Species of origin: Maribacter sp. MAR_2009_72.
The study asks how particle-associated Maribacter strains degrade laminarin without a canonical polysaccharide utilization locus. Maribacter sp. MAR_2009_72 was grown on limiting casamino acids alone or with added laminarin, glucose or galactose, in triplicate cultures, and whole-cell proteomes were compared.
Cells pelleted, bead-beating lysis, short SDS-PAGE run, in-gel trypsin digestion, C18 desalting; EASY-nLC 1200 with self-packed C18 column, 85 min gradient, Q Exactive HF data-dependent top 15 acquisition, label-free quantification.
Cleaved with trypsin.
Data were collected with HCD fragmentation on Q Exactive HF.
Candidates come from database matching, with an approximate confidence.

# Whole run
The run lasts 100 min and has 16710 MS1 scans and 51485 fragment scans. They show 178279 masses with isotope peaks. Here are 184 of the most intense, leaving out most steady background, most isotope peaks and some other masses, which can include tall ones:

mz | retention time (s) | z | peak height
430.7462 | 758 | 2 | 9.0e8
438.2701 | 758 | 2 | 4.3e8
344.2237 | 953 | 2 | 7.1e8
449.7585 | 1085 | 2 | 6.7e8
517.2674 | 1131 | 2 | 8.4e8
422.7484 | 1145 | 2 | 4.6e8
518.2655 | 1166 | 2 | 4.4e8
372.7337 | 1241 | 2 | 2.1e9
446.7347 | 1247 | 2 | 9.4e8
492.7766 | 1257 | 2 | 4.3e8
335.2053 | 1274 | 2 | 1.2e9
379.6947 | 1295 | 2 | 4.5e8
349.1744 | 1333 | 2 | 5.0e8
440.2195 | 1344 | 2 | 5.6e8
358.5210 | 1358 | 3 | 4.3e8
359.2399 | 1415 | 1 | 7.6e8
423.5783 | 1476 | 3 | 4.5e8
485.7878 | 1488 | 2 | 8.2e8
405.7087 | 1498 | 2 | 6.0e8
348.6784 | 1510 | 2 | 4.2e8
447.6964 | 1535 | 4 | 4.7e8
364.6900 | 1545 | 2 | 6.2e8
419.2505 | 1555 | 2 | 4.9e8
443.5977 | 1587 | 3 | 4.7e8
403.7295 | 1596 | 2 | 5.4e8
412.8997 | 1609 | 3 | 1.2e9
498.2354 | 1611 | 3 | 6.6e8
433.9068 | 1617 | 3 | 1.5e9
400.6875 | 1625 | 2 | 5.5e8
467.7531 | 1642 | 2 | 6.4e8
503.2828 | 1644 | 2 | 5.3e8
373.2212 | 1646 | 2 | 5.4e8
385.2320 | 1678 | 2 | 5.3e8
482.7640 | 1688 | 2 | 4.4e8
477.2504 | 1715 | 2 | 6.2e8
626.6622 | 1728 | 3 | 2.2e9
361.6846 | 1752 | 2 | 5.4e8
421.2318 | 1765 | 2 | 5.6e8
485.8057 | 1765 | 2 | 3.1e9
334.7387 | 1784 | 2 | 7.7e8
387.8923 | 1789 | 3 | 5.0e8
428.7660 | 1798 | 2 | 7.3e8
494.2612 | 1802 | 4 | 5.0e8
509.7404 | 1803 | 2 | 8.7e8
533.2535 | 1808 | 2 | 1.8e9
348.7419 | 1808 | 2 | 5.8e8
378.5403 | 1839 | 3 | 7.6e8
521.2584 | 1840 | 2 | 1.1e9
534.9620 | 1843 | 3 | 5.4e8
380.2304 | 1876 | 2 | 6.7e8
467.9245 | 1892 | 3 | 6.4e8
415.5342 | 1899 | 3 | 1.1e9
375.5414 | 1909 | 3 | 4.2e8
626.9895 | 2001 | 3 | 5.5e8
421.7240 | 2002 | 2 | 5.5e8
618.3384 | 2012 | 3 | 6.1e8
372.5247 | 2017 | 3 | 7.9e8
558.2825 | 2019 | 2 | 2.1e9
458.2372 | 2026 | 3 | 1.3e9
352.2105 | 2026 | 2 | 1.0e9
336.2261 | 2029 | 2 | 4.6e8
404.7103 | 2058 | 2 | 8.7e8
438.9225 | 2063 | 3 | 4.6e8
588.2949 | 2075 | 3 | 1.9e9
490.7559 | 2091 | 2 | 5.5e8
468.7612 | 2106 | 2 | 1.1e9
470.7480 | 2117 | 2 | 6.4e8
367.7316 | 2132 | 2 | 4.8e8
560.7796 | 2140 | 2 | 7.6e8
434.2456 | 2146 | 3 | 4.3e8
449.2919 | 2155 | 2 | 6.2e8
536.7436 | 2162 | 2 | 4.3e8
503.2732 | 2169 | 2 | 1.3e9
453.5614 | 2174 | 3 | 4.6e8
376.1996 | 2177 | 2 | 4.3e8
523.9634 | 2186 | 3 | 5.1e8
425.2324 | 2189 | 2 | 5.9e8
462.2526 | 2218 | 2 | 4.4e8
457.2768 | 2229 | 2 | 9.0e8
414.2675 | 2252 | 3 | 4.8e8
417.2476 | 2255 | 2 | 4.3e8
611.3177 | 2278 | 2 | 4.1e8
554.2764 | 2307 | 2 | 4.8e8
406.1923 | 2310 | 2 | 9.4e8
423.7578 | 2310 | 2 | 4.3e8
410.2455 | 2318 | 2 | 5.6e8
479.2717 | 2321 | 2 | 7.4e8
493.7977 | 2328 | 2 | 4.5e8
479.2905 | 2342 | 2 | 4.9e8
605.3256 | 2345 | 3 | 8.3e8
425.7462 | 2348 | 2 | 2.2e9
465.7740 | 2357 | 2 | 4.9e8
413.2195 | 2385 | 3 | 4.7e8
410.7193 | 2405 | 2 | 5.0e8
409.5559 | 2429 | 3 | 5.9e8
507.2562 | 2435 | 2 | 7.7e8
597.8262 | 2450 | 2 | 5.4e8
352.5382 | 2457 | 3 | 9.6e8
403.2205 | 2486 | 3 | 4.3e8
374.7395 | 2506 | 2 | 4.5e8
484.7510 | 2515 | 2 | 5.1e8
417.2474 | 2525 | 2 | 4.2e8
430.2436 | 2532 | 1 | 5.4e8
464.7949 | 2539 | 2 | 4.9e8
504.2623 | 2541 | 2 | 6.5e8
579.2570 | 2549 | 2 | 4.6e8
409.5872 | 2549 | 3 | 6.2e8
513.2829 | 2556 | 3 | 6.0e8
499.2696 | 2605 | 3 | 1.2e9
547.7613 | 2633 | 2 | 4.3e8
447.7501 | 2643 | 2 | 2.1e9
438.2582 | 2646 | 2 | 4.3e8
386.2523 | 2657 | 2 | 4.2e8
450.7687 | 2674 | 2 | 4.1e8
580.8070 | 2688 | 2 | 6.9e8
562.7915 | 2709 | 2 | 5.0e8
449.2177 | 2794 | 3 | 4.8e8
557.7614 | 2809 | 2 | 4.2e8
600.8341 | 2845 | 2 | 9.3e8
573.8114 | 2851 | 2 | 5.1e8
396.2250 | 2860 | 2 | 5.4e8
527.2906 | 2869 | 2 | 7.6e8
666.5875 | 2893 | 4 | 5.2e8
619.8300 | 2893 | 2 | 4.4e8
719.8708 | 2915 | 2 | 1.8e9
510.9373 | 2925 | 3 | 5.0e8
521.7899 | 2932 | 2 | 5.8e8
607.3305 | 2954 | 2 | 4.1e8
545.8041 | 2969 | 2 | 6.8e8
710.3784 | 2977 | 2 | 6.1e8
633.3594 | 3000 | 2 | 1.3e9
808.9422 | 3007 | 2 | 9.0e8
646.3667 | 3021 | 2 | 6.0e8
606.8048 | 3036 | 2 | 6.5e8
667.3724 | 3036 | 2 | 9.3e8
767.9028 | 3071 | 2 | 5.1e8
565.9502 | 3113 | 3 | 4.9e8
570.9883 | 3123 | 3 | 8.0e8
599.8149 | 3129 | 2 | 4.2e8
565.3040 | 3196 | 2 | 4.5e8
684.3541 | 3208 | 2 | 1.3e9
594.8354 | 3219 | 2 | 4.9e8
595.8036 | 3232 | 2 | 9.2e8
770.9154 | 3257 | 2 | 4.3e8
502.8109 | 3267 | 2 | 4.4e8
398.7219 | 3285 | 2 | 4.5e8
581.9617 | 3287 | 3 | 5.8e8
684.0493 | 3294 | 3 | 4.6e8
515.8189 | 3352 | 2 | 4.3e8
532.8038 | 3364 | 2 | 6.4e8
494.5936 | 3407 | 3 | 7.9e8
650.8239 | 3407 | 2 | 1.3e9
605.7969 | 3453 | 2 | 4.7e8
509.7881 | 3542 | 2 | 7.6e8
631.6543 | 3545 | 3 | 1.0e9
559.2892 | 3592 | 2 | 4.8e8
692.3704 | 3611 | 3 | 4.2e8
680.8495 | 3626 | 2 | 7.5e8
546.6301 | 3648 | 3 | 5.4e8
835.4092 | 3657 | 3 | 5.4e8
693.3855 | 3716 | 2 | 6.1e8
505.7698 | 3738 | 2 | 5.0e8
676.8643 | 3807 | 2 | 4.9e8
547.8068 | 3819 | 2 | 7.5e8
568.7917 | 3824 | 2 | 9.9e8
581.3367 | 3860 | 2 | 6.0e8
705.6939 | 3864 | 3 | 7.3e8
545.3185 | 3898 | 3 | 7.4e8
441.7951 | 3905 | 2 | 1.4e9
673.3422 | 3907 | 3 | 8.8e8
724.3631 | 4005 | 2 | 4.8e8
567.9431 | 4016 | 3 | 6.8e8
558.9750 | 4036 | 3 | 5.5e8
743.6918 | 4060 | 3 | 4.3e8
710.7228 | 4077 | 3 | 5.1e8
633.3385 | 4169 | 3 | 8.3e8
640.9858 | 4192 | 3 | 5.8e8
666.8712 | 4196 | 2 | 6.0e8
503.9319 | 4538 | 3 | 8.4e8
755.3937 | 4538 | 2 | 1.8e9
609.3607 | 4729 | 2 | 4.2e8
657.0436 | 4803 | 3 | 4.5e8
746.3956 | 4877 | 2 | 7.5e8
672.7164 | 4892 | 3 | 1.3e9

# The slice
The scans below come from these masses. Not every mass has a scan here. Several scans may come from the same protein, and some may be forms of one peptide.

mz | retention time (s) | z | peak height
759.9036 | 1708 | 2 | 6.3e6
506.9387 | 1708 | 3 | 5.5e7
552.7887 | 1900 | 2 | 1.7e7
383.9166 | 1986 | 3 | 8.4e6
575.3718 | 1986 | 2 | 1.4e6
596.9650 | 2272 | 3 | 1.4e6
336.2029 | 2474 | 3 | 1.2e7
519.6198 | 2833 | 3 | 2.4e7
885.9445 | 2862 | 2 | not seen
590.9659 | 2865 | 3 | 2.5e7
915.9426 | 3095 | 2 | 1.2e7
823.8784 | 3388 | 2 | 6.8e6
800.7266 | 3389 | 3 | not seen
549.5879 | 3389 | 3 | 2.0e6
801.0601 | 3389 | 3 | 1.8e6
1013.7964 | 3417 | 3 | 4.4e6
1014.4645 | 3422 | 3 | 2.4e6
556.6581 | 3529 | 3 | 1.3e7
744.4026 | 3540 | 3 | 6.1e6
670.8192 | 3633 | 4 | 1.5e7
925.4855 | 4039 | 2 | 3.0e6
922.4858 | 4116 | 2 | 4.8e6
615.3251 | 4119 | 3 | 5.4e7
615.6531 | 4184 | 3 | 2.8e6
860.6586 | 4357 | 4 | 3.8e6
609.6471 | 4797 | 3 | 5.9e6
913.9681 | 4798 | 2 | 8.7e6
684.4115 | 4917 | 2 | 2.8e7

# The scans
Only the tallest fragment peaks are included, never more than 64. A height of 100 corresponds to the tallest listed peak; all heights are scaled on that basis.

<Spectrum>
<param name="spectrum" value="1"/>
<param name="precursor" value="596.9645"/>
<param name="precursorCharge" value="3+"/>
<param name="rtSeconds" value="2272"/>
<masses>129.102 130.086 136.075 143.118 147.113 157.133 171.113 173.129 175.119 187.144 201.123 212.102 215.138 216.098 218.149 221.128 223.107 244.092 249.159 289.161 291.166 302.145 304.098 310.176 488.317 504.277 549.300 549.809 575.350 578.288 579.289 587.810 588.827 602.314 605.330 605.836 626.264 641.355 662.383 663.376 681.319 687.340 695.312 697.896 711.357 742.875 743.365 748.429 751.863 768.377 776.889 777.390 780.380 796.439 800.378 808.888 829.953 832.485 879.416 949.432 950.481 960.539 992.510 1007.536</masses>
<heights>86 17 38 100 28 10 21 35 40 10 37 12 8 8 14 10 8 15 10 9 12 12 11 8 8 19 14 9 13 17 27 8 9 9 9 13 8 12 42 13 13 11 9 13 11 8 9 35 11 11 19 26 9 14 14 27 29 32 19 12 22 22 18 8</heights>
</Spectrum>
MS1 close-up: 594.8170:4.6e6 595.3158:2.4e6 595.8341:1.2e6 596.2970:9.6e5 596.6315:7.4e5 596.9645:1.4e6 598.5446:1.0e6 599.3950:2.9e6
Suggested sequence: GLNEM[Oxidation]EHQGLSSSLIR via the M+2 peak (0.99)
Matched peaks: a2 = 143.118, b2 = 171.113, y1 = 175.119, y4 = 488.317, y10^2 = 549.300, y5 = 575.350, y6 = 662.383, y12^2 = 687.340, y13-18^2 = 742.875, y13-17^2 = 743.365, y13^2 = 751.863, y14-64^2 = 776.889, y14-64^2 M+1 = 777.390, y14-17^2 = 800.378, y14^2 = 808.888, y8 = 832.485, y9 = 960.539

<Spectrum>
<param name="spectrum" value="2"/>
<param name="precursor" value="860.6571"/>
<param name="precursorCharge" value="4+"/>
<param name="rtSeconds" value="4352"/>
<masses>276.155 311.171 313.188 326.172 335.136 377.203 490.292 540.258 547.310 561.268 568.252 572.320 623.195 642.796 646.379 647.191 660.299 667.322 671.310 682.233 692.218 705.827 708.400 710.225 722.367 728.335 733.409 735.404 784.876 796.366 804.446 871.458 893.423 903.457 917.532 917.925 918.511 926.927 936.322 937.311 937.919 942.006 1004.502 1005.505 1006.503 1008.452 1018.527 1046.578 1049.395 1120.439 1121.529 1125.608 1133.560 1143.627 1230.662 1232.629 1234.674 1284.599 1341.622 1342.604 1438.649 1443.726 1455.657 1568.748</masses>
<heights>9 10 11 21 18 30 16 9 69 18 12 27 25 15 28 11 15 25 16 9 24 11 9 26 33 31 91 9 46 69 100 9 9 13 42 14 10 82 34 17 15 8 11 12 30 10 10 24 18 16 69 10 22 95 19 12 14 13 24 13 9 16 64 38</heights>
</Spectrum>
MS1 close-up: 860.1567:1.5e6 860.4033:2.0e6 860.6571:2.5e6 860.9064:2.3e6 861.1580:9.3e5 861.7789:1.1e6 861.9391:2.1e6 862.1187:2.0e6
Suggested sequence: unassigned

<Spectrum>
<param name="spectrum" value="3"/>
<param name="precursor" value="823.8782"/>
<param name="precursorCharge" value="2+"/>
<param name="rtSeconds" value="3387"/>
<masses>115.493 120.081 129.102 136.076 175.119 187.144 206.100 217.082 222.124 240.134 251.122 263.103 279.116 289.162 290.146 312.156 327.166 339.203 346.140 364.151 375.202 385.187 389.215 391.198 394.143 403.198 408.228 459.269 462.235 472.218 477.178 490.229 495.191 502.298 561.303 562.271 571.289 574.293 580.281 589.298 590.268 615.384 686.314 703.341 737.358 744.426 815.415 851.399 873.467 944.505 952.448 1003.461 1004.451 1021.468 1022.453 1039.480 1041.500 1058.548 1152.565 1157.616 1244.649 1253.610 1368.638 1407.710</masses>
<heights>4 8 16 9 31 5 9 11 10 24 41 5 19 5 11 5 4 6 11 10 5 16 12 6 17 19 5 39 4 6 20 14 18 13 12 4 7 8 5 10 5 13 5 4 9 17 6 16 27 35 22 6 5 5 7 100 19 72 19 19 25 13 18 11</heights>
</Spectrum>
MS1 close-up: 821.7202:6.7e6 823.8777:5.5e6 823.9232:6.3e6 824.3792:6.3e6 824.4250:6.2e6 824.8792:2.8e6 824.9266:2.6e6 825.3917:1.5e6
Suggested sequence: MFDTISTNYDGLNR (0.99)
Matched peaks: immonium F = 120.081, immonium Y = 136.076, y1 = 175.119, int. DT = 217.082, a2 = 251.122, int. FD = 263.103, b2 = 279.116, y2 = 289.162, int. FDT-18 = 346.140, int. FDT = 364.151, b3 = 394.143, y4 = 459.269, b4-18 = 477.178, b4 = 495.191, y5 = 574.293, b5-18 = 590.268, y6 = 737.358, y7 = 851.399, y8 = 952.448, y9-18 = 1021.468, y9-17 = 1022.453, y9 = 1039.480, y10 = 1152.565, y11 = 1253.610, y12 = 1368.638

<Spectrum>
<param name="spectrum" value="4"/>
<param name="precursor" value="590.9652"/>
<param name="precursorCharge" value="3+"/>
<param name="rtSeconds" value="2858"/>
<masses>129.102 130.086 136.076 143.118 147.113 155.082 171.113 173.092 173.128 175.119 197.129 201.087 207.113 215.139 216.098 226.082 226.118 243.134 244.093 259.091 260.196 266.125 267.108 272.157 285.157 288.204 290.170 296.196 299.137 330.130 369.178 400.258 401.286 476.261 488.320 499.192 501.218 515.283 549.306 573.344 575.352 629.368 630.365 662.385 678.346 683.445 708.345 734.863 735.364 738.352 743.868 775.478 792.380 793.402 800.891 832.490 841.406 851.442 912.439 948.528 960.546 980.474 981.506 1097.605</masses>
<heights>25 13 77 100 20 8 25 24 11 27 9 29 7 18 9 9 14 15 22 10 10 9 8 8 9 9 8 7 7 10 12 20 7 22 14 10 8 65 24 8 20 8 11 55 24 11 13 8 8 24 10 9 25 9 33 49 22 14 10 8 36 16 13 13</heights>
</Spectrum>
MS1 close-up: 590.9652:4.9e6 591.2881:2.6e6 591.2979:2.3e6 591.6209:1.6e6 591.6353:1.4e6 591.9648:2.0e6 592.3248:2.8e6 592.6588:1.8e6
Suggested sequence: GLNEMEHQGLSSSLIR (0.99)
Matched peaks: a2 = 143.118, b2 = 171.113, y1 = 175.119, int. NE-28 = 216.098, int. NE-18 = 226.082, int. NE = 244.093, int. HQ = 266.125, int. EH = 267.108, b3 = 285.157, y2 = 288.204, y3 = 401.286, y4 = 488.320, y10^2 = 549.306, y5 = 575.352, y6 = 662.385, y13-18^2 = 734.863, y13-17^2 = 735.364, y13^2 = 743.868, y7 = 775.478, y14-17^2 = 792.380, y14^2 = 800.891, y8 = 832.490, y9 = 960.546, y10 = 1097.605

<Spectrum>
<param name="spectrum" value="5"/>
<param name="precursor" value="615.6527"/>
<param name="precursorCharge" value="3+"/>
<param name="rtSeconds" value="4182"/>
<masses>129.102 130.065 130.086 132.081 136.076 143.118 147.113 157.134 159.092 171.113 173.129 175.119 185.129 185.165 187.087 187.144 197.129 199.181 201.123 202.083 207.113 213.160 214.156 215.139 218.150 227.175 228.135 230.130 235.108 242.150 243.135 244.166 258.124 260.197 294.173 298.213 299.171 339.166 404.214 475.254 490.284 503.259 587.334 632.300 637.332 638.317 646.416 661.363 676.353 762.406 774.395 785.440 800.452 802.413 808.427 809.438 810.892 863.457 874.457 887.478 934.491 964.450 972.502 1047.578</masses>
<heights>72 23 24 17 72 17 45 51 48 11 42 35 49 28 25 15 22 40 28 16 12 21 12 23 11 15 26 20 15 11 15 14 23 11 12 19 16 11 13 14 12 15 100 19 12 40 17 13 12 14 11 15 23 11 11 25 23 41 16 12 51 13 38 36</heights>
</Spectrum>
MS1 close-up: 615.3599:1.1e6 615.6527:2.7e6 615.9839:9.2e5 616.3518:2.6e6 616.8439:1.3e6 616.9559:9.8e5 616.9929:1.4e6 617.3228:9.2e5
Suggested sequence: QLDFSKFDLIYAGAQ[Deamidated]K (0.85)
Matched peaks: y1-18 = 129.102, y1-17 = 130.086, immonium Y = 136.076, y1 = 147.113, a2 = 214.156, b2 = 242.150, b3-18 = 339.166, y4 = 404.214, y5 = 475.254, y6 = 638.317, y14^2 = 802.413, b8-17 = 964.450

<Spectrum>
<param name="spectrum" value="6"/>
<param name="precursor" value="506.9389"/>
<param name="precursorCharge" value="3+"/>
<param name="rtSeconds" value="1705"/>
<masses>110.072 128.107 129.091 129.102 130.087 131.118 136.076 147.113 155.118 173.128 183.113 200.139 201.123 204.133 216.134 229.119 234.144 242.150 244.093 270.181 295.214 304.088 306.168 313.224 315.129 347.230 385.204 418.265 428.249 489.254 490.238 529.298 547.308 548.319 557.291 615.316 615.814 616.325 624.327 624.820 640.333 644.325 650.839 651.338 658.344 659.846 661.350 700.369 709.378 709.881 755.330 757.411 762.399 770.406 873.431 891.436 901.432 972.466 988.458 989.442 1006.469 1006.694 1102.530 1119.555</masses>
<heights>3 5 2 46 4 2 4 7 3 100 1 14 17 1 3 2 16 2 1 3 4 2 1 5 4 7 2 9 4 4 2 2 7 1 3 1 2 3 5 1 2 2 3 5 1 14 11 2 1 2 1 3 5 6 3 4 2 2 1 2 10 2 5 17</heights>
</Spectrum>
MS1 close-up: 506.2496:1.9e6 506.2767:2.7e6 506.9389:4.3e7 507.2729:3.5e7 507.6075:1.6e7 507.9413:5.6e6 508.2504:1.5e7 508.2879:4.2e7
Suggested sequence: TVAKLDETNEALSK (0.99)
Matched peaks: y1-18 = 129.102, y1-17 = 130.087, y1 = 147.113, a2 = 173.128, b2-18 = 183.113, int. AK = 200.139, b2 = 201.123, y2-18 = 216.134, int. LD = 229.119, y2 = 234.144, int. NE = 244.093, int. AKL = 313.224, int. NEA = 315.129, y3 = 347.230, y4 = 418.265, int. AKLD = 428.249, y5-18 = 529.298, y5 = 547.308, y11-18^2 = 615.316, y11-17^2 = 615.814, y11^2 = 624.327, y6-17 = 644.325, y12-18^2 = 650.839, y12-17^2 = 651.338, y12^2 = 659.846, y6 = 661.350, y13-18^2 = 700.369, y13^2 = 709.378, y13^2 M+1 = 709.881, b7 = 757.411, y7 = 762.399, y8-18 = 873.431, y8 = 891.436, y9-18 = 988.458, y9-17 = 989.442, y9 = 1006.469, y10-17 = 1102.530, y10 = 1119.555

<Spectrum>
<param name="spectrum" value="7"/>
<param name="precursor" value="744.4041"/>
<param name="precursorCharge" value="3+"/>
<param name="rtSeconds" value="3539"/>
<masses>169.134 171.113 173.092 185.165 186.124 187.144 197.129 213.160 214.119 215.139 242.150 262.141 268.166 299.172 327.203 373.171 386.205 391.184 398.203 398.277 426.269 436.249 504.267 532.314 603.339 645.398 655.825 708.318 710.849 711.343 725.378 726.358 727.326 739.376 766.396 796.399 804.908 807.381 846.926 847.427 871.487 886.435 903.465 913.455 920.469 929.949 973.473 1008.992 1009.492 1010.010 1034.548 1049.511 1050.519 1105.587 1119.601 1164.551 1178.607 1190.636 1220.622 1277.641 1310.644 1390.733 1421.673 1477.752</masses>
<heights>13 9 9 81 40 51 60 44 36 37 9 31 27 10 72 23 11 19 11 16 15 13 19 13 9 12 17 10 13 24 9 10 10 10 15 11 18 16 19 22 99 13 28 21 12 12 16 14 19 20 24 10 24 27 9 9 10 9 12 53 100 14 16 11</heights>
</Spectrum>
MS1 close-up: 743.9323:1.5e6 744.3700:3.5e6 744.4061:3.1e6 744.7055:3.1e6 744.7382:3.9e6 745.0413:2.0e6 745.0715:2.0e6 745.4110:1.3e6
Suggested sequence: LVNVLTNSLGDAYPELKEQK (0.99)
Matched peaks: a2 = 185.165, b2 = 213.160, b3 = 327.203, int. SLGD = 373.171, y3-18 = 386.205, a4 = 398.277, b4 = 426.269, y7^2 = 436.249, y4 = 532.314, y5 = 645.398, int. PELKEQ = 725.378, y13^2 = 739.376, y14^2 = 796.399, y15^2 = 846.926, y15^2 M+1 = 847.427, y7 = 871.487, y16^2 = 903.465, y18^2 = 1010.010, y8 = 1034.548, y9 = 1105.587, y10 = 1220.622, y11 = 1277.641, y12 = 1390.733, y13 = 1477.752
Likely also present: LTASSYGLQPYHFYVIEDK/3 at m/z 744.37, with b2 = 215.139, y2 = 262.141, y3 = 391.184, y4 = 504.267, y6 = 766.396, y8 = 1050.519, y10 = 1310.644

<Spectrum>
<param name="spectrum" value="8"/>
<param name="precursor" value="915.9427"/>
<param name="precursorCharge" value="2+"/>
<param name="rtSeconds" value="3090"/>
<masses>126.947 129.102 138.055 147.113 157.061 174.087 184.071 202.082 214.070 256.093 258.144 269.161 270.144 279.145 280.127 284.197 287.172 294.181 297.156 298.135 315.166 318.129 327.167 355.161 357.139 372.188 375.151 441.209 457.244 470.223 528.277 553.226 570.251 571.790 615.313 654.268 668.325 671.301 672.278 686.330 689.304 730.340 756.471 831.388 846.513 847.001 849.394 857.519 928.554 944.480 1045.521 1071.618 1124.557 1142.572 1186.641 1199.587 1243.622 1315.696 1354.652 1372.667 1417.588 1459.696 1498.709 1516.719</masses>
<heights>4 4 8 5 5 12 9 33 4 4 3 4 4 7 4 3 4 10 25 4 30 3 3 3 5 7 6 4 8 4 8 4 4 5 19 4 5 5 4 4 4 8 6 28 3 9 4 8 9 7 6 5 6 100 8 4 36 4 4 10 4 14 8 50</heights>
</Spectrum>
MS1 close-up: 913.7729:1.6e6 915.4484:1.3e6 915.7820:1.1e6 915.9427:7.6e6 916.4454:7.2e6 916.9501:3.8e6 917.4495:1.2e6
Suggested sequence: NSIGSETPTITDSAYFK (0.99)
Matched peaks: y1-18 = 129.102, y1 = 147.113, a2 = 174.087, b2-18 = 184.071, b2 = 202.082, int. SIG = 258.144, a3 = 287.172, y2 = 294.181, b3-18 = 297.156, b3 = 315.166, int. SET = 318.129, b4-17 = 355.161, b4 = 372.188, int. GSET = 375.151, b5-18 = 441.209, y3 = 457.244, y4 = 528.277, b6-18 = 570.251, y10^2 = 571.790, y5 = 615.313, b7-18 = 671.301, b7-17 = 672.278, b7 = 689.304, y6 = 730.340, y7 = 831.388, y8 = 944.480, y9 = 1045.521, y10-18 = 1124.557, y10 = 1142.572, y11 = 1243.622, y12-18 = 1354.652, y12 = 1372.667, y13 = 1459.696, y14-18 = 1498.709, y14 = 1516.719

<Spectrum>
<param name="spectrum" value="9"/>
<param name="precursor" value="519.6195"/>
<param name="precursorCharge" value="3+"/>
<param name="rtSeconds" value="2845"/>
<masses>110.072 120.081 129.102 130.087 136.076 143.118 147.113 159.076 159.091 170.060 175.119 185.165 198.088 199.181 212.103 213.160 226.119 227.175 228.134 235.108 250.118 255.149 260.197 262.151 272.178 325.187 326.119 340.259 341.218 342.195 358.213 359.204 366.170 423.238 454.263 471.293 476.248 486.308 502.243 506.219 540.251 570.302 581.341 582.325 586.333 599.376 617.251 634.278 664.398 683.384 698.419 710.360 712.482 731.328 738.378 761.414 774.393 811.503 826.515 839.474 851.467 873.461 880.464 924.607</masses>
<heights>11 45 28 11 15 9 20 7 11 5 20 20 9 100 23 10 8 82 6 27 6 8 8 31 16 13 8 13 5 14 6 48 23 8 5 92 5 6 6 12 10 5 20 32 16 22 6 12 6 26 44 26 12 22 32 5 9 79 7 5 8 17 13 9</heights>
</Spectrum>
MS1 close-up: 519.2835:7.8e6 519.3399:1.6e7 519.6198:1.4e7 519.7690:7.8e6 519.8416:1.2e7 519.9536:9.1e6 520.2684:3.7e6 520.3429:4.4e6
Suggested sequence: KPLFILNPQEDSR (0.99)
Matched peaks: immonium F = 120.081, y1 = 175.119, y2 = 262.151, y6^2 = 366.170, b4 = 486.308, y4 = 506.219, b10-17^2 = 582.325, y5-17 = 617.251, y5 = 634.278, b6 = 712.482, y6 = 731.328, b7 = 826.515
Likely also present: LLLVQPNLK/2 at m/z 519.34, with y1 = 147.113, b2 = 227.175, y2 = 260.197, b3 = 340.259, y4 = 471.293, y6 = 698.419, y7 = 811.503

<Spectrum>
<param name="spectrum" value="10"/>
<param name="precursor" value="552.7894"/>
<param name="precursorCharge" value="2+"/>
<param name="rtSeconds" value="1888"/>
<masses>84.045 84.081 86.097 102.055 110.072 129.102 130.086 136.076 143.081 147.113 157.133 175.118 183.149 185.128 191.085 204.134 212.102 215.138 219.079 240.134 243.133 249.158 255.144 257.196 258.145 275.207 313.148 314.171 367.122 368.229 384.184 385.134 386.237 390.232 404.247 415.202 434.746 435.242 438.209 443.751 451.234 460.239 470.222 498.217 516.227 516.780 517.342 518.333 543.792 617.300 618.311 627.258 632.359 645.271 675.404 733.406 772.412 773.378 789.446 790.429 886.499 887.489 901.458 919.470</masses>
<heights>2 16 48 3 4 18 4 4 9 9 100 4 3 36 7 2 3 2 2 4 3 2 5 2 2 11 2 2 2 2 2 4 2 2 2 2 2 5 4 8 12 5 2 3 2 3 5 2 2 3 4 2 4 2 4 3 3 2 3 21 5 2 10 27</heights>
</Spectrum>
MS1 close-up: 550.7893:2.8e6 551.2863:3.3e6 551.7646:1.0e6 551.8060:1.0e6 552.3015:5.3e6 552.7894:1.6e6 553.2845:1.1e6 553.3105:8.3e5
Suggested sequence: SMPNTAISVGK (0.99)
Matched peaks: immonium K-17 = 84.081, immonium L/I = 86.097, y1-18 = 129.102, y1-17 = 130.086, y1 = 147.113, a2 = 191.085, y2 = 204.134, b2 = 219.079, int. PNT = 313.148, int. PNTA = 384.184, y4 = 390.232, y9-18^2 = 434.746, y9-17^2 = 435.242, y9^2 = 443.751, y7 = 675.404, y8-17 = 772.412, y8 = 789.446, y9 = 886.499

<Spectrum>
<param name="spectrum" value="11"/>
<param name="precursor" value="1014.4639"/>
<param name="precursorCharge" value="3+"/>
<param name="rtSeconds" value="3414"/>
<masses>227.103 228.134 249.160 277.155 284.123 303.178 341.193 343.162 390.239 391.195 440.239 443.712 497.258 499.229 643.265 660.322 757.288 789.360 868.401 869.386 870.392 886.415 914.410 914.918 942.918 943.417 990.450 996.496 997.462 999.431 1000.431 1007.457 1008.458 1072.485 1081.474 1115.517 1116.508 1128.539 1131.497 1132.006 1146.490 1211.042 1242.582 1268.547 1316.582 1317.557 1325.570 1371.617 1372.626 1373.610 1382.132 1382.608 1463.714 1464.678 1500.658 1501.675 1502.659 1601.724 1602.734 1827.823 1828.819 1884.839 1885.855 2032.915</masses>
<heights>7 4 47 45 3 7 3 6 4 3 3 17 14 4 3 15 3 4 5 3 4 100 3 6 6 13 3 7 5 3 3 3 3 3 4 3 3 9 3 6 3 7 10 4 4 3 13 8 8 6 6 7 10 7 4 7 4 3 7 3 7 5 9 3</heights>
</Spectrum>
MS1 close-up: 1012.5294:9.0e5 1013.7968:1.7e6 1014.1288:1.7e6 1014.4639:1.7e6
Suggested sequence: LYLN[Deamidated]DGTTEFGPETEENLEPEYGHQR via the M+2 peak (0.60); or LYLNDGTTEFGPETEENLEPEYGHQR via the M+3 peak (0.30)
The 1 Da shift has two readings: isotope or deamidation.
Matched peaks (first sequence): int. PE = 227.103, int. NL = 228.134, a2 = 249.160, b2 = 277.155, int. GPE = 284.123, y2 = 303.178, b3 = 390.239, y3 = 440.239, y7^2 = 443.712, y4 = 497.258, y8-18^2 = 499.229, y5 = 660.322, y6 = 789.360, y7-18 = 868.401, y7-17 = 869.386, y7-17 M+1 = 870.392, y7 = 886.415, y15^2 = 914.410, y15^2 M+1 = 914.918, y16^2 = 942.918, y16^2 M+1 = 943.417, b9-18 = 990.450, y8-18 = 997.462, y17-18^2 = 1007.457, b9 = 1008.458, y18-17^2 = 1072.485, y9 = 1128.539, y19^2 = 1131.497, y19^2 M+1 = 1132.006, y10 = 1242.582, y23-18^2 = 1316.582, y23^2 = 1325.570, y11 = 1371.617, y11 M+1 = 1372.626, y24-17^2 = 1373.610, y24^2 = 1382.132, y12 = 1500.658, y13 = 1601.724, y13 M+1 = 1602.734, y15 = 1827.823, y15 M+1 = 1828.819, y16 = 1884.839, y16 M+1 = 1885.855

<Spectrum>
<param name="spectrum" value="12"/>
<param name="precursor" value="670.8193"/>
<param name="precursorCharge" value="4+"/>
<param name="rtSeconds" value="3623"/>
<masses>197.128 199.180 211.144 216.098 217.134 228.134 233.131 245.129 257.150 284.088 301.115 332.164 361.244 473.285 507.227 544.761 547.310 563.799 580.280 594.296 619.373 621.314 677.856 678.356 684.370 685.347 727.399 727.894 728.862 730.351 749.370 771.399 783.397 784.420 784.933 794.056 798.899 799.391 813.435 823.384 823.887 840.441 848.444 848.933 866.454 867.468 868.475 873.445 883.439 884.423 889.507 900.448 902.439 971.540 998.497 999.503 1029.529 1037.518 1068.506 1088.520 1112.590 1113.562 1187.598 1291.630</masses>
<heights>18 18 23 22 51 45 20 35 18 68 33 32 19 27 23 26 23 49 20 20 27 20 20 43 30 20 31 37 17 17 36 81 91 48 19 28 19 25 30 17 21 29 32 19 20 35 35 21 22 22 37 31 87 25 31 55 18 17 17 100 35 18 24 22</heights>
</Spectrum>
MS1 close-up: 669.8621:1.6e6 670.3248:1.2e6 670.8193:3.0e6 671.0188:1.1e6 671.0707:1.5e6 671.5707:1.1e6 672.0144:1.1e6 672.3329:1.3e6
Suggested sequence: GNEPFFDKVDAGSQVWMSHADTIK via the M+1 peak (0.90)
Matched peaks: int. AGS = 216.098, b3-17 = 284.088, b3 = 301.115, y3 = 361.244, int. PFFD = 507.227, y9^2 = 544.761, y5 = 547.310, y10^2 = 594.296, y6 = 684.370, y13^2 = 730.351, y7 = 771.399, y15^2 = 823.384, y15^2 M+1 = 823.887, y8-18 = 884.423, y8 = 902.439, y9 = 1088.520, y10 = 1187.598

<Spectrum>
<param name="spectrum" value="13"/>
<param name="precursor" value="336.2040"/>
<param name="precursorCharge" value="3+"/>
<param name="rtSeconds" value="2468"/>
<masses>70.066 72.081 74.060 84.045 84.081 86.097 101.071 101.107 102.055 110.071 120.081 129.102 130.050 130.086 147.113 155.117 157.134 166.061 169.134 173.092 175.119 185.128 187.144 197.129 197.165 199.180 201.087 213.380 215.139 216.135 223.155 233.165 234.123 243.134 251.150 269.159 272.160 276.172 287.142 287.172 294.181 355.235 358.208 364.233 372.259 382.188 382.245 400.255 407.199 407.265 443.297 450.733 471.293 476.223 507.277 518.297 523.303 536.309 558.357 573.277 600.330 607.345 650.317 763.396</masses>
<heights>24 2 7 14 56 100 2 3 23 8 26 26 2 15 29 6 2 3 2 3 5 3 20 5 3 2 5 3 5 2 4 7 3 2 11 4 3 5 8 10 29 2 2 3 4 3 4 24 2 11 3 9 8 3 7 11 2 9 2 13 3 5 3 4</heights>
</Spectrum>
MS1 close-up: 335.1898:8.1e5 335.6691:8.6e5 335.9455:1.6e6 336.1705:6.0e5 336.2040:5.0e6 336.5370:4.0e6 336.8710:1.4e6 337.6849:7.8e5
Suggested sequence: KSALAEIFK (0.99)
Matched peaks: y1^2 = 74.060, immonium E-18 = 84.045, immonium K-17 = 84.081, immonium L/I = 86.097, a1 = 101.107, immonium E = 102.055, immonium F = 120.081, y1-18 = 129.102, y1-17 = 130.086, y1 = 147.113, int. AL-28 = 157.134, int. AE-28 = 173.092, int. AL = 185.128, int. AE = 201.087, int. EI-28 = 215.139, b2 = 216.135, int. EI = 243.134, b3-18 = 269.159, int. SAL = 272.160, y2-18 = 276.172, b3 = 287.172, y2 = 294.181, a4 = 372.259, b4-18 = 382.245, b4 = 400.255, y3 = 407.265, a5 = 443.297, b5 = 471.293, y4-18 = 518.297, y4 = 536.309, b6 = 600.330, y5 = 607.345

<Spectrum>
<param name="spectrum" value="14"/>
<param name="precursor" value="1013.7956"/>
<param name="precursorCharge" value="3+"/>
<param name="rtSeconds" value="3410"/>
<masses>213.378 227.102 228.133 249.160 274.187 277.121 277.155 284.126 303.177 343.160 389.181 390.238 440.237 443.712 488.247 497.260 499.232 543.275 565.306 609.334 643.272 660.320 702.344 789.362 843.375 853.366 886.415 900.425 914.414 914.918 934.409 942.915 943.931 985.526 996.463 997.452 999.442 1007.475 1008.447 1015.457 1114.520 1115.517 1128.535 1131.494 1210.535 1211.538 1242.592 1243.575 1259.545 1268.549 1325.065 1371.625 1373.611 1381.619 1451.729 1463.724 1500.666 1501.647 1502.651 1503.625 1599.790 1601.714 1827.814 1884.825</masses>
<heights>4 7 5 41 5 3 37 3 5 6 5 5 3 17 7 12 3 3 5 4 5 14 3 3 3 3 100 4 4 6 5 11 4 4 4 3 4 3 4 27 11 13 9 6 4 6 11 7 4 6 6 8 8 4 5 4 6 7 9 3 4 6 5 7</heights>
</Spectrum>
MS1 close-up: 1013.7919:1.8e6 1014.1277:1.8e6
Suggested sequence: LYLNDGTTEFGPETEENLEPEYGHQR via the M+1 peak (0.99)
Matched peaks: int. PE = 227.102, int. LN = 228.133, a2 = 249.160, b2 = 277.155, int. GPE = 284.126, y2 = 303.177, int. LND = 343.160, b3 = 390.238, y3 = 440.237, y7^2 = 443.712, y4 = 497.260, y8-18^2 = 499.232, y5 = 660.320, y6 = 789.362, y7 = 886.415, y15^2 = 914.414, y15^2 M+1 = 914.918, y16-17^2 = 934.409, y16^2 = 942.915, y8-18 = 997.452, b9 = 1007.475, y8 = 1015.457, y9 = 1128.535, y19^2 = 1131.494, y21^2 = 1210.535, y10 = 1242.592, y22-17^2 = 1259.545, y23^2 = 1325.065, y11 = 1371.625, y24^2 = 1381.619, y12 = 1500.666, y13 = 1601.714, y15 = 1827.814, y16 = 1884.825

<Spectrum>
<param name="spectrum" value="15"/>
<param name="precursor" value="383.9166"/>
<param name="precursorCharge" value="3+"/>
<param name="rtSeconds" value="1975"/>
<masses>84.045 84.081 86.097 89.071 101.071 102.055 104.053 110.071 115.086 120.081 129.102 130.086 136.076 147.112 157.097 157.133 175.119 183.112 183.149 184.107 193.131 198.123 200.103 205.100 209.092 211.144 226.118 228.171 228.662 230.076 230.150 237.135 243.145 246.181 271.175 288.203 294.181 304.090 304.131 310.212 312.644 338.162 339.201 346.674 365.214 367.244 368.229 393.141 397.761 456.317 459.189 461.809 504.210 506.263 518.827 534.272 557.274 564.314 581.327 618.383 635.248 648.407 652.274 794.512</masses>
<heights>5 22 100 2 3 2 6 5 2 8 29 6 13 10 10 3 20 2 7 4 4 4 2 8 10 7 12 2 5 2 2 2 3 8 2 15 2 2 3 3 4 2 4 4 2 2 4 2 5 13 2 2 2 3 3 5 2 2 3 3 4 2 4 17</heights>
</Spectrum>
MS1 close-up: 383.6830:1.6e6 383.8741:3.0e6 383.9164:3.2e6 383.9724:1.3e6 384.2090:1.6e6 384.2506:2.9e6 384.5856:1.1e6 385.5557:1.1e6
Suggested sequence: LNKPQLPIVK (0.99)
Matched peaks: immonium Q-17 = 84.045, immonium K-17 = 84.081, immonium L/I = 86.097, immonium Q = 101.071, y1-18 = 129.102, y1-17 = 130.086, y1 = 147.112, y2-18 = 228.171, y4^2 = 228.662, y2 = 246.181, int. PIV = 310.212, b3-17 = 339.201, y7^2 = 397.761, y4 = 456.317, y8^2 = 461.809, y9^2 = 518.827, b5-17 = 564.314, int. PQLPIV = 648.407, y7 = 794.512

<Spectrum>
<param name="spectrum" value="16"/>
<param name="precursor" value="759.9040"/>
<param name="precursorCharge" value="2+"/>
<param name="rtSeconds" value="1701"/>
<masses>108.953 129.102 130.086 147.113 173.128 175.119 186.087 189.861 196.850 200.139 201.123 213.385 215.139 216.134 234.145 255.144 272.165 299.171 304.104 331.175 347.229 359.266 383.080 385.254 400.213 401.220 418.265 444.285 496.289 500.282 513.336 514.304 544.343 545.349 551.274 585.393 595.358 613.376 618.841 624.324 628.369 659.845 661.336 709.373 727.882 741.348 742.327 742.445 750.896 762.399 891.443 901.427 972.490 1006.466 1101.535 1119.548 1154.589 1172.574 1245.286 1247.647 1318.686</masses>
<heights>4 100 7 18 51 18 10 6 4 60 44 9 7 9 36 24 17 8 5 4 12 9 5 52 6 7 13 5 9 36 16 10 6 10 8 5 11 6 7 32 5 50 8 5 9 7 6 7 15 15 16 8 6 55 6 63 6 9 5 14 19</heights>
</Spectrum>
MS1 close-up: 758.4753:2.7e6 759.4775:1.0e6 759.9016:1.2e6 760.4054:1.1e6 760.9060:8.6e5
Same neutral mass as scan 6, at another charge and at about the same time. Shared peaks include scan 6's y4, y7, y8, y9, y10, y11^2, y12^2 and y13^2.
Suggested sequence: TVAKLDETNEALSK (0.99)
Matched peaks: y1-18 = 129.102, y1-17 = 130.086, y1 = 147.113, a2 = 173.128, int. AK = 200.139, b2 = 201.123, y2-18 = 216.134, y2 = 234.145, b3 = 272.165, y3 = 347.229, y4 = 418.265, b5 = 513.336, b10^2 = 551.274, y11^2 = 624.324, b6 = 628.369, y12^2 = 659.845, y13^2 = 709.373, precursor-18^2 = 750.896, y7 = 762.399, y8 = 891.443, b9 = 972.490, y9 = 1006.466, b10 = 1101.535, y10 = 1119.548, b11 = 1172.574, y11 = 1247.647, y12 = 1318.686

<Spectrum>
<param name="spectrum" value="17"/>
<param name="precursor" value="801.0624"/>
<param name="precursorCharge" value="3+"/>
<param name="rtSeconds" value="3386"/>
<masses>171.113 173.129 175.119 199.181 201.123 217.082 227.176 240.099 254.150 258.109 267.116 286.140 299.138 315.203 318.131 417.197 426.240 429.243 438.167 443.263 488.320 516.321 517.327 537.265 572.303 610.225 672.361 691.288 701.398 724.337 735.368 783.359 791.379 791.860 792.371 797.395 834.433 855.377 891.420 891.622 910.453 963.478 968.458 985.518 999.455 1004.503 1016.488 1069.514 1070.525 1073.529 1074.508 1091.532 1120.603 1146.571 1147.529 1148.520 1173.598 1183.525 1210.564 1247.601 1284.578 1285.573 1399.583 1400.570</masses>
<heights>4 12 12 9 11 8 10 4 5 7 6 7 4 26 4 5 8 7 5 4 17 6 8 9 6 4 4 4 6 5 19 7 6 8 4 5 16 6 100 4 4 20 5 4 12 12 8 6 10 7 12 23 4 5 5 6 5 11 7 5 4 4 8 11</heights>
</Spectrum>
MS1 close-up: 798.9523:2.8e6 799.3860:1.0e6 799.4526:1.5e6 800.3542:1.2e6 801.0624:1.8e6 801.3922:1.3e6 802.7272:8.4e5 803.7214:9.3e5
Suggested sequence: MKEYATMLANGVQEVYEQPAK via the M+1 peak (0.98)
Matched peaks: y2-17 = 201.123, y3 = 315.203, y4-17 = 426.240, y4 = 443.263, y9-18^2 = 537.265, y5 = 572.303, b6 = 724.337, y6 = 735.368, y7 = 834.433, b7 = 855.377, y8 = 963.478, b8 = 968.458, y9-18 = 1073.529, y9-17 = 1074.508, y9 = 1091.532, y10-17 = 1173.598, b11 = 1210.564

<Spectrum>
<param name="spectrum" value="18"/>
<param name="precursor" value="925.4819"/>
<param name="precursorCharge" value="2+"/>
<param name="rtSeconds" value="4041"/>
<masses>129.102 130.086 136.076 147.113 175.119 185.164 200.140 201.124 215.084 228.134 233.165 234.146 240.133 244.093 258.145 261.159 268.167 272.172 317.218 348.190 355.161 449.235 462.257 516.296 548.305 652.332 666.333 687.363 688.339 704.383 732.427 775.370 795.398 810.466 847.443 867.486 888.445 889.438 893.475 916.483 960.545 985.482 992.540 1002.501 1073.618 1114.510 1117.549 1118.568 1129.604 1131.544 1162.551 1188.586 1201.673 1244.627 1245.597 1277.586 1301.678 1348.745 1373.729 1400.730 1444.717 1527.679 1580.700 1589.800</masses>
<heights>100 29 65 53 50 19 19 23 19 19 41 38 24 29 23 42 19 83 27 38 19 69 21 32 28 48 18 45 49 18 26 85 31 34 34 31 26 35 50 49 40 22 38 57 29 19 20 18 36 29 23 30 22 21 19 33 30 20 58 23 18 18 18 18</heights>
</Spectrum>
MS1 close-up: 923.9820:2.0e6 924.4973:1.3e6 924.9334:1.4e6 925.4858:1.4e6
Suggested sequence: KENEFQLIDALVTNSK via the M+1 peak (0.90)
Matched peaks: y1-18 = 129.102, y1-17 = 130.086, y1 = 147.113, y2 = 234.146, b2-18 = 240.133, b2 = 258.145, y3 = 348.190, b3-17 = 355.161, y4 = 449.235, y5 = 548.305, y7 = 732.427, y8 = 847.443, b7 = 889.438, precursor-17^2 = 916.483, y9 = 960.545, b8-17 = 985.482, y10 = 1073.618, b9 = 1117.549, b10 = 1188.586, y11 = 1201.673, b11 = 1301.678, y12 = 1348.745, b12 = 1400.730

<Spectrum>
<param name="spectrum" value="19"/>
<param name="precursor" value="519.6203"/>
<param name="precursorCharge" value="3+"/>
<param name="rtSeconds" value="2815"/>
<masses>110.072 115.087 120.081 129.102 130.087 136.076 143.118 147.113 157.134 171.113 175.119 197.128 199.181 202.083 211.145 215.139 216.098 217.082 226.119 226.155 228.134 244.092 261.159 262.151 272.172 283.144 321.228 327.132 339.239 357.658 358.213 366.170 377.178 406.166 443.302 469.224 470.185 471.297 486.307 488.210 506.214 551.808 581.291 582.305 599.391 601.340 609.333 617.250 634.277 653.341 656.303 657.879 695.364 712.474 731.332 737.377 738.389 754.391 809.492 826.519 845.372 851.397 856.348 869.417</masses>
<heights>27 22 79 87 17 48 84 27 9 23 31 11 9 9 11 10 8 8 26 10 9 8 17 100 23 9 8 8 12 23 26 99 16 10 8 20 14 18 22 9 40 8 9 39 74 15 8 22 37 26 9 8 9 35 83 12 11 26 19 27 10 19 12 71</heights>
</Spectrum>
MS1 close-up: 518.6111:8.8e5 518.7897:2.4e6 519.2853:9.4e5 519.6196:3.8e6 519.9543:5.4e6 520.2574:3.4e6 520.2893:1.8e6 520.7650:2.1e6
The same precursor as scan 9. Shared peaks include scan 9's b4, b6, b7, y1, y2, y5, y6 and y6^2.
Suggested sequence: KPLFILNPQEDSR (0.99)
Matched peaks: immonium F = 120.081, y1 = 175.119, int. PL = 211.145, int. PQ = 226.119, b2 = 226.155, int. LN = 228.134, int. LF = 261.159, y2 = 262.151, b3-18 = 321.228, b3 = 339.239, y6-17^2 = 357.658, int. PLF = 358.213, y6^2 = 366.170, y3 = 377.178, int. PQED = 470.185, int. PLFI = 471.297, b4 = 486.307, y4-18 = 488.210, b5 = 599.391, y5-17 = 617.250, y5 = 634.277, b6 = 712.474, y6 = 731.332, b7-17 = 809.492, b7 = 826.519, y7 = 845.372

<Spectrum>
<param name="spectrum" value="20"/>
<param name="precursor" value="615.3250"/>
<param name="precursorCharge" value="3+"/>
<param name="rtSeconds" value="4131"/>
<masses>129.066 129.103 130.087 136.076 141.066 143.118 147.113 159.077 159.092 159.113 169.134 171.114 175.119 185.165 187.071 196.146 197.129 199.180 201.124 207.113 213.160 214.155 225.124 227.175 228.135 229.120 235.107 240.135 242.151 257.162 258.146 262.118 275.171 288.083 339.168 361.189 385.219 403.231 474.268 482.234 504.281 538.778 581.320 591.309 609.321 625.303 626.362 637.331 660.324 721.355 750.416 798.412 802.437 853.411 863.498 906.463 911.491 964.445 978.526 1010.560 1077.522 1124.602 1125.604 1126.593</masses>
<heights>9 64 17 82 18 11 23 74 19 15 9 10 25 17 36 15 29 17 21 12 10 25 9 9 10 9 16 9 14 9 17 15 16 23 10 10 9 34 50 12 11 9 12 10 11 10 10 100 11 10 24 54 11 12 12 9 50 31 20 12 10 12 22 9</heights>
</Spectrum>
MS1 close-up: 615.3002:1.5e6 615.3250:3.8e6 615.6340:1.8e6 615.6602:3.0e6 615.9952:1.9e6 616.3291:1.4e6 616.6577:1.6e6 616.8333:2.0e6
Against scan 5, this peptide measures about 0.98 Da lighter. Shared peaks include scan 5's b2 and y1. Shifted by that mass: that scan's y4 to 403.231, y5 to 474.268, y6 to 637.331.
Suggested sequence: QLDFSKFDLIYAGAQK (0.99)
Matched peaks: int. AG = 129.066, y1-18 = 129.103, y1-17 = 130.087, immonium Y = 136.076, y1 = 147.113, int. LI-28 = 199.180, int. LD-28 = 201.124, int. FS-28 = 207.113, a2 = 214.155, b2-17 = 225.124, int. LI = 227.175, int. LD = 229.120, int. FS = 235.107, b2 = 242.151, y2-18 = 257.162, y2-17 = 258.146, y2 = 275.171, b3-18 = 339.168, y4-18 = 385.219, y4 = 403.231, y5 = 474.268, b8-18^2 = 482.234, int. KFDL = 504.281, b9-18^2 = 538.778, precursor-18^3 = 609.321, y6 = 637.331, y7 = 750.416, y8 = 863.498, b8-17 = 964.445, y9 = 978.526, b9-17 = 1077.522, y10 = 1125.604

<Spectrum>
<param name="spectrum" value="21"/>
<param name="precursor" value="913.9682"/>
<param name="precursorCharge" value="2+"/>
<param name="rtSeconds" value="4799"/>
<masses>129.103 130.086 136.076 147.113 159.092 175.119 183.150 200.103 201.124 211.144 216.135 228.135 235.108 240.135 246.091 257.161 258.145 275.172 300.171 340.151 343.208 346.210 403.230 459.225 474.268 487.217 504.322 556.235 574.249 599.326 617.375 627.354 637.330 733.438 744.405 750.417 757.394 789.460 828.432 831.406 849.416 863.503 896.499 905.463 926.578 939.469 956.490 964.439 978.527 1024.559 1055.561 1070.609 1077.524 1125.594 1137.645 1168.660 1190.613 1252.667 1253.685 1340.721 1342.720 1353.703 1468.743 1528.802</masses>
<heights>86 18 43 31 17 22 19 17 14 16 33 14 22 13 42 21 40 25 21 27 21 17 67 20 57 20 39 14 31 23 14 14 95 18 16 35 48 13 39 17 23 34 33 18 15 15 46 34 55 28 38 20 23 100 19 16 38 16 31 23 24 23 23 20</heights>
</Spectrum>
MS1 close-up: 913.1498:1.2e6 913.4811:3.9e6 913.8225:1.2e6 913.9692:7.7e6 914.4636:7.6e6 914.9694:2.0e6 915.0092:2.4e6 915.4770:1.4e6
Compared with scan 20, this peptide measures about 17.03 Da lighter. The peaks in common include scan 20's y2, y4, y5, y6, y7, y8, y9 and y10.
Suggested sequence: [Gln->pyro-Glu]-QLDFSKFDLIYAGAQK (0.99)
Matched peaks: y1-18 = 129.103, y1-17 = 130.086, immonium Y = 136.076, y1 = 147.113, int. AQ = 200.103, int. SK = 216.135, int. FS = 235.108, y2-18 = 257.161, y2-17 = 258.145, y2 = 275.172, b3 = 340.151, y3 = 346.210, y4 = 403.230, a4 = 459.225, y5 = 474.268, b4 = 487.217, b5-18 = 556.235, b5 = 574.249, y11^2 = 627.354, y6 = 637.330, y13^2 = 744.405, y7 = 750.417, b7-18 = 831.406, b7 = 849.416, y8 = 863.503, precursor-17^2 = 905.463, b8 = 964.439, y9 = 978.527, b9 = 1077.524, y10 = 1125.594, b10 = 1190.613, y11 = 1253.685, y12 = 1340.721
Likely also present: MNIDTDLQYAFLAGVR/2 at m/z 913.96, with y1 = 175.119, b2 = 246.091, y7 = 733.438, y8 = 896.499, y9 = 1024.559, y10 = 1137.645, y11 = 1252.667, y13 = 1468.743

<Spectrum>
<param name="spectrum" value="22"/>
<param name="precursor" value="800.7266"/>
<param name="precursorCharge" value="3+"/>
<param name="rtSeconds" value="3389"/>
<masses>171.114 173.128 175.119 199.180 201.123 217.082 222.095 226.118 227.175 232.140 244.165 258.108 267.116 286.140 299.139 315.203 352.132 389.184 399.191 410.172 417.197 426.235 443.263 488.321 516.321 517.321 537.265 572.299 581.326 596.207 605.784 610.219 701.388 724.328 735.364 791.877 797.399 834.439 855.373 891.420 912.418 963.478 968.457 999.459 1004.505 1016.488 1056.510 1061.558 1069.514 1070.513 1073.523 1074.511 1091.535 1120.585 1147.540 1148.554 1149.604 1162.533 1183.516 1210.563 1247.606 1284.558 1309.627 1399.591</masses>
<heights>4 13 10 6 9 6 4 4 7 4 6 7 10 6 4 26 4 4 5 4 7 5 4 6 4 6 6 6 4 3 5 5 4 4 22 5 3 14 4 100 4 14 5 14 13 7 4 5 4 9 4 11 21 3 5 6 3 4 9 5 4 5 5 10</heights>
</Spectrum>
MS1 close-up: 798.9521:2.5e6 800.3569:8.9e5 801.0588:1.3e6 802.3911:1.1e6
Suggested sequence: MKEYATMLANGVQEVYEQPAK (0.99)
Matched peaks: y2-17 = 201.123, y3 = 315.203, b3 = 389.184, y4-17 = 426.235, y4 = 443.263, y9-18^2 = 537.265, y5 = 572.299, b11^2 = 605.784, b6 = 724.328, y6 = 735.364, y7 = 834.439, b7 = 855.373, y8 = 963.478, b8 = 968.457, y9-18 = 1073.523, y9-17 = 1074.511, y9 = 1091.535, b11 = 1210.563, b12 = 1309.627

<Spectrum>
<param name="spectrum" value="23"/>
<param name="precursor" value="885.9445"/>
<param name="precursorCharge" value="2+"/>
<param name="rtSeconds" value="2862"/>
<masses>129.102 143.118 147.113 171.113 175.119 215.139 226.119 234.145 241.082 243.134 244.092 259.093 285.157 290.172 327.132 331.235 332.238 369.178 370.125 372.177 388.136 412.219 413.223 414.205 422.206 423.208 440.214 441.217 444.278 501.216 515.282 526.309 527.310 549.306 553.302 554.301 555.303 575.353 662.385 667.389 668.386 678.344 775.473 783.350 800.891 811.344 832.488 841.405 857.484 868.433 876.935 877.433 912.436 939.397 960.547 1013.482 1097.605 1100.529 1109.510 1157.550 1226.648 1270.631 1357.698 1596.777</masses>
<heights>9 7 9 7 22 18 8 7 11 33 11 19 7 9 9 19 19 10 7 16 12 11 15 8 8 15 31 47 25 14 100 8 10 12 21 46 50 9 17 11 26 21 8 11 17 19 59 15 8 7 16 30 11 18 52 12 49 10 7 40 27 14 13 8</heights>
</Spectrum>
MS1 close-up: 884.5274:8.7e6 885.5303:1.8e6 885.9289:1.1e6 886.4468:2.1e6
Same neutral mass as scan 4, at another charge and at about the same time. Recurring here: scan 4's y5, y6, y7, y8, y9, y10, y10^2 and y14^2.
Suggested sequence: GLNEMEHQGLSSSLIR (0.99)
Matched peaks: a2 = 143.118, b2 = 171.113, y1 = 175.119, b3 = 285.157, b4 = 414.205, y10^2 = 549.306, y5 = 575.353, y6 = 662.385, y7 = 775.473, a7 = 783.350, y14^2 = 800.891, b7 = 811.344, y8 = 832.488, precursor-18^2 = 876.935, precursor-17^2 = 877.433, b8 = 939.397, y9 = 960.547, y10 = 1097.605, b10 = 1109.510, y11 = 1226.648, y12 = 1357.698, b15 = 1596.777

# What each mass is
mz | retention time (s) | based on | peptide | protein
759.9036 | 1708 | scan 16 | TVAKLDETNEALSK | -
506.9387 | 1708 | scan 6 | TVAKLDETNEALSK | -
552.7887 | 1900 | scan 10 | SMPNTAISVGK | proC
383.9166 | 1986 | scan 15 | LNKPQLPIVK | -
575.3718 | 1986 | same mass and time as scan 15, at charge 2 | LNKPQLPIVK | -
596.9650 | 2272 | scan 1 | GLNEM[Oxidation]EHQGLSSSLIR via the M+2 peak | proC
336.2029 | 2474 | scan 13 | KSALAEIFK | -
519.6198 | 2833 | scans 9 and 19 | KPLFILNPQEDSR | -
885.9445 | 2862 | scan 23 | GLNEMEHQGLSSSLIR | proC
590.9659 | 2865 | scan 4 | GLNEMEHQGLSSSLIR | proC
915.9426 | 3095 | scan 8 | NSIGSETPTITDSAYFK | -
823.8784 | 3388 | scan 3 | MFDTISTNYDGLNR | -
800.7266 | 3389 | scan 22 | MKEYATMLANGVQEVYEQPAK | -
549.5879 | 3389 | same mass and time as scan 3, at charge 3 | MFDTISTNYDGLNR | -
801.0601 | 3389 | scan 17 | MKEYATMLANGVQEVYEQPAK via the M+1 peak | -
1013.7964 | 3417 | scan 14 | LYLNDGTTEFGPETEENLEPEYGHQR via the M+1 peak | -
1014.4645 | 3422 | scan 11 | LYLN[Deamidated]DGTTEFGPETEENLEPEYGHQR via the M+2 peak (uncertain) | -
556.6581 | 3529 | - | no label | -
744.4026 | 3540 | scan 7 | LVNVLTNSLGDAYPELKEQK | -
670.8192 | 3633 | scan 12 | GNEPFFDKVDAGSQVWMSHADTIK via the M+1 peak | -
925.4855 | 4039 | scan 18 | KENEFQLIDALVTNSK via the M+1 peak | -
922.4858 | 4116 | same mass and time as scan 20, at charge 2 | QLDFSKFDLIYAGAQK | -
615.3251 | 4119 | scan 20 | QLDFSKFDLIYAGAQK | -
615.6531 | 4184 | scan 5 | QLDFSKFDLIYAGAQ[Deamidated]K | -
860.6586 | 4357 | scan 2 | no label | -
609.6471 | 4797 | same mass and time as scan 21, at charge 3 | [Gln->pyro-Glu]-QLDFSKFDLIYAGAQK | -
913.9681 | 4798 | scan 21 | [Gln->pyro-Glu]-QLDFSKFDLIYAGAQK | -
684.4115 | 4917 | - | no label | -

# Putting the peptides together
- Scans 1, 4, 10 and 23: 2 peptides of Pyrroline-5-carboxylate reductase (proC, A0ABY0V0D4, Maribacter dokdonensis). These scans cover residues 114-124 and 234-249 of its 264 residues.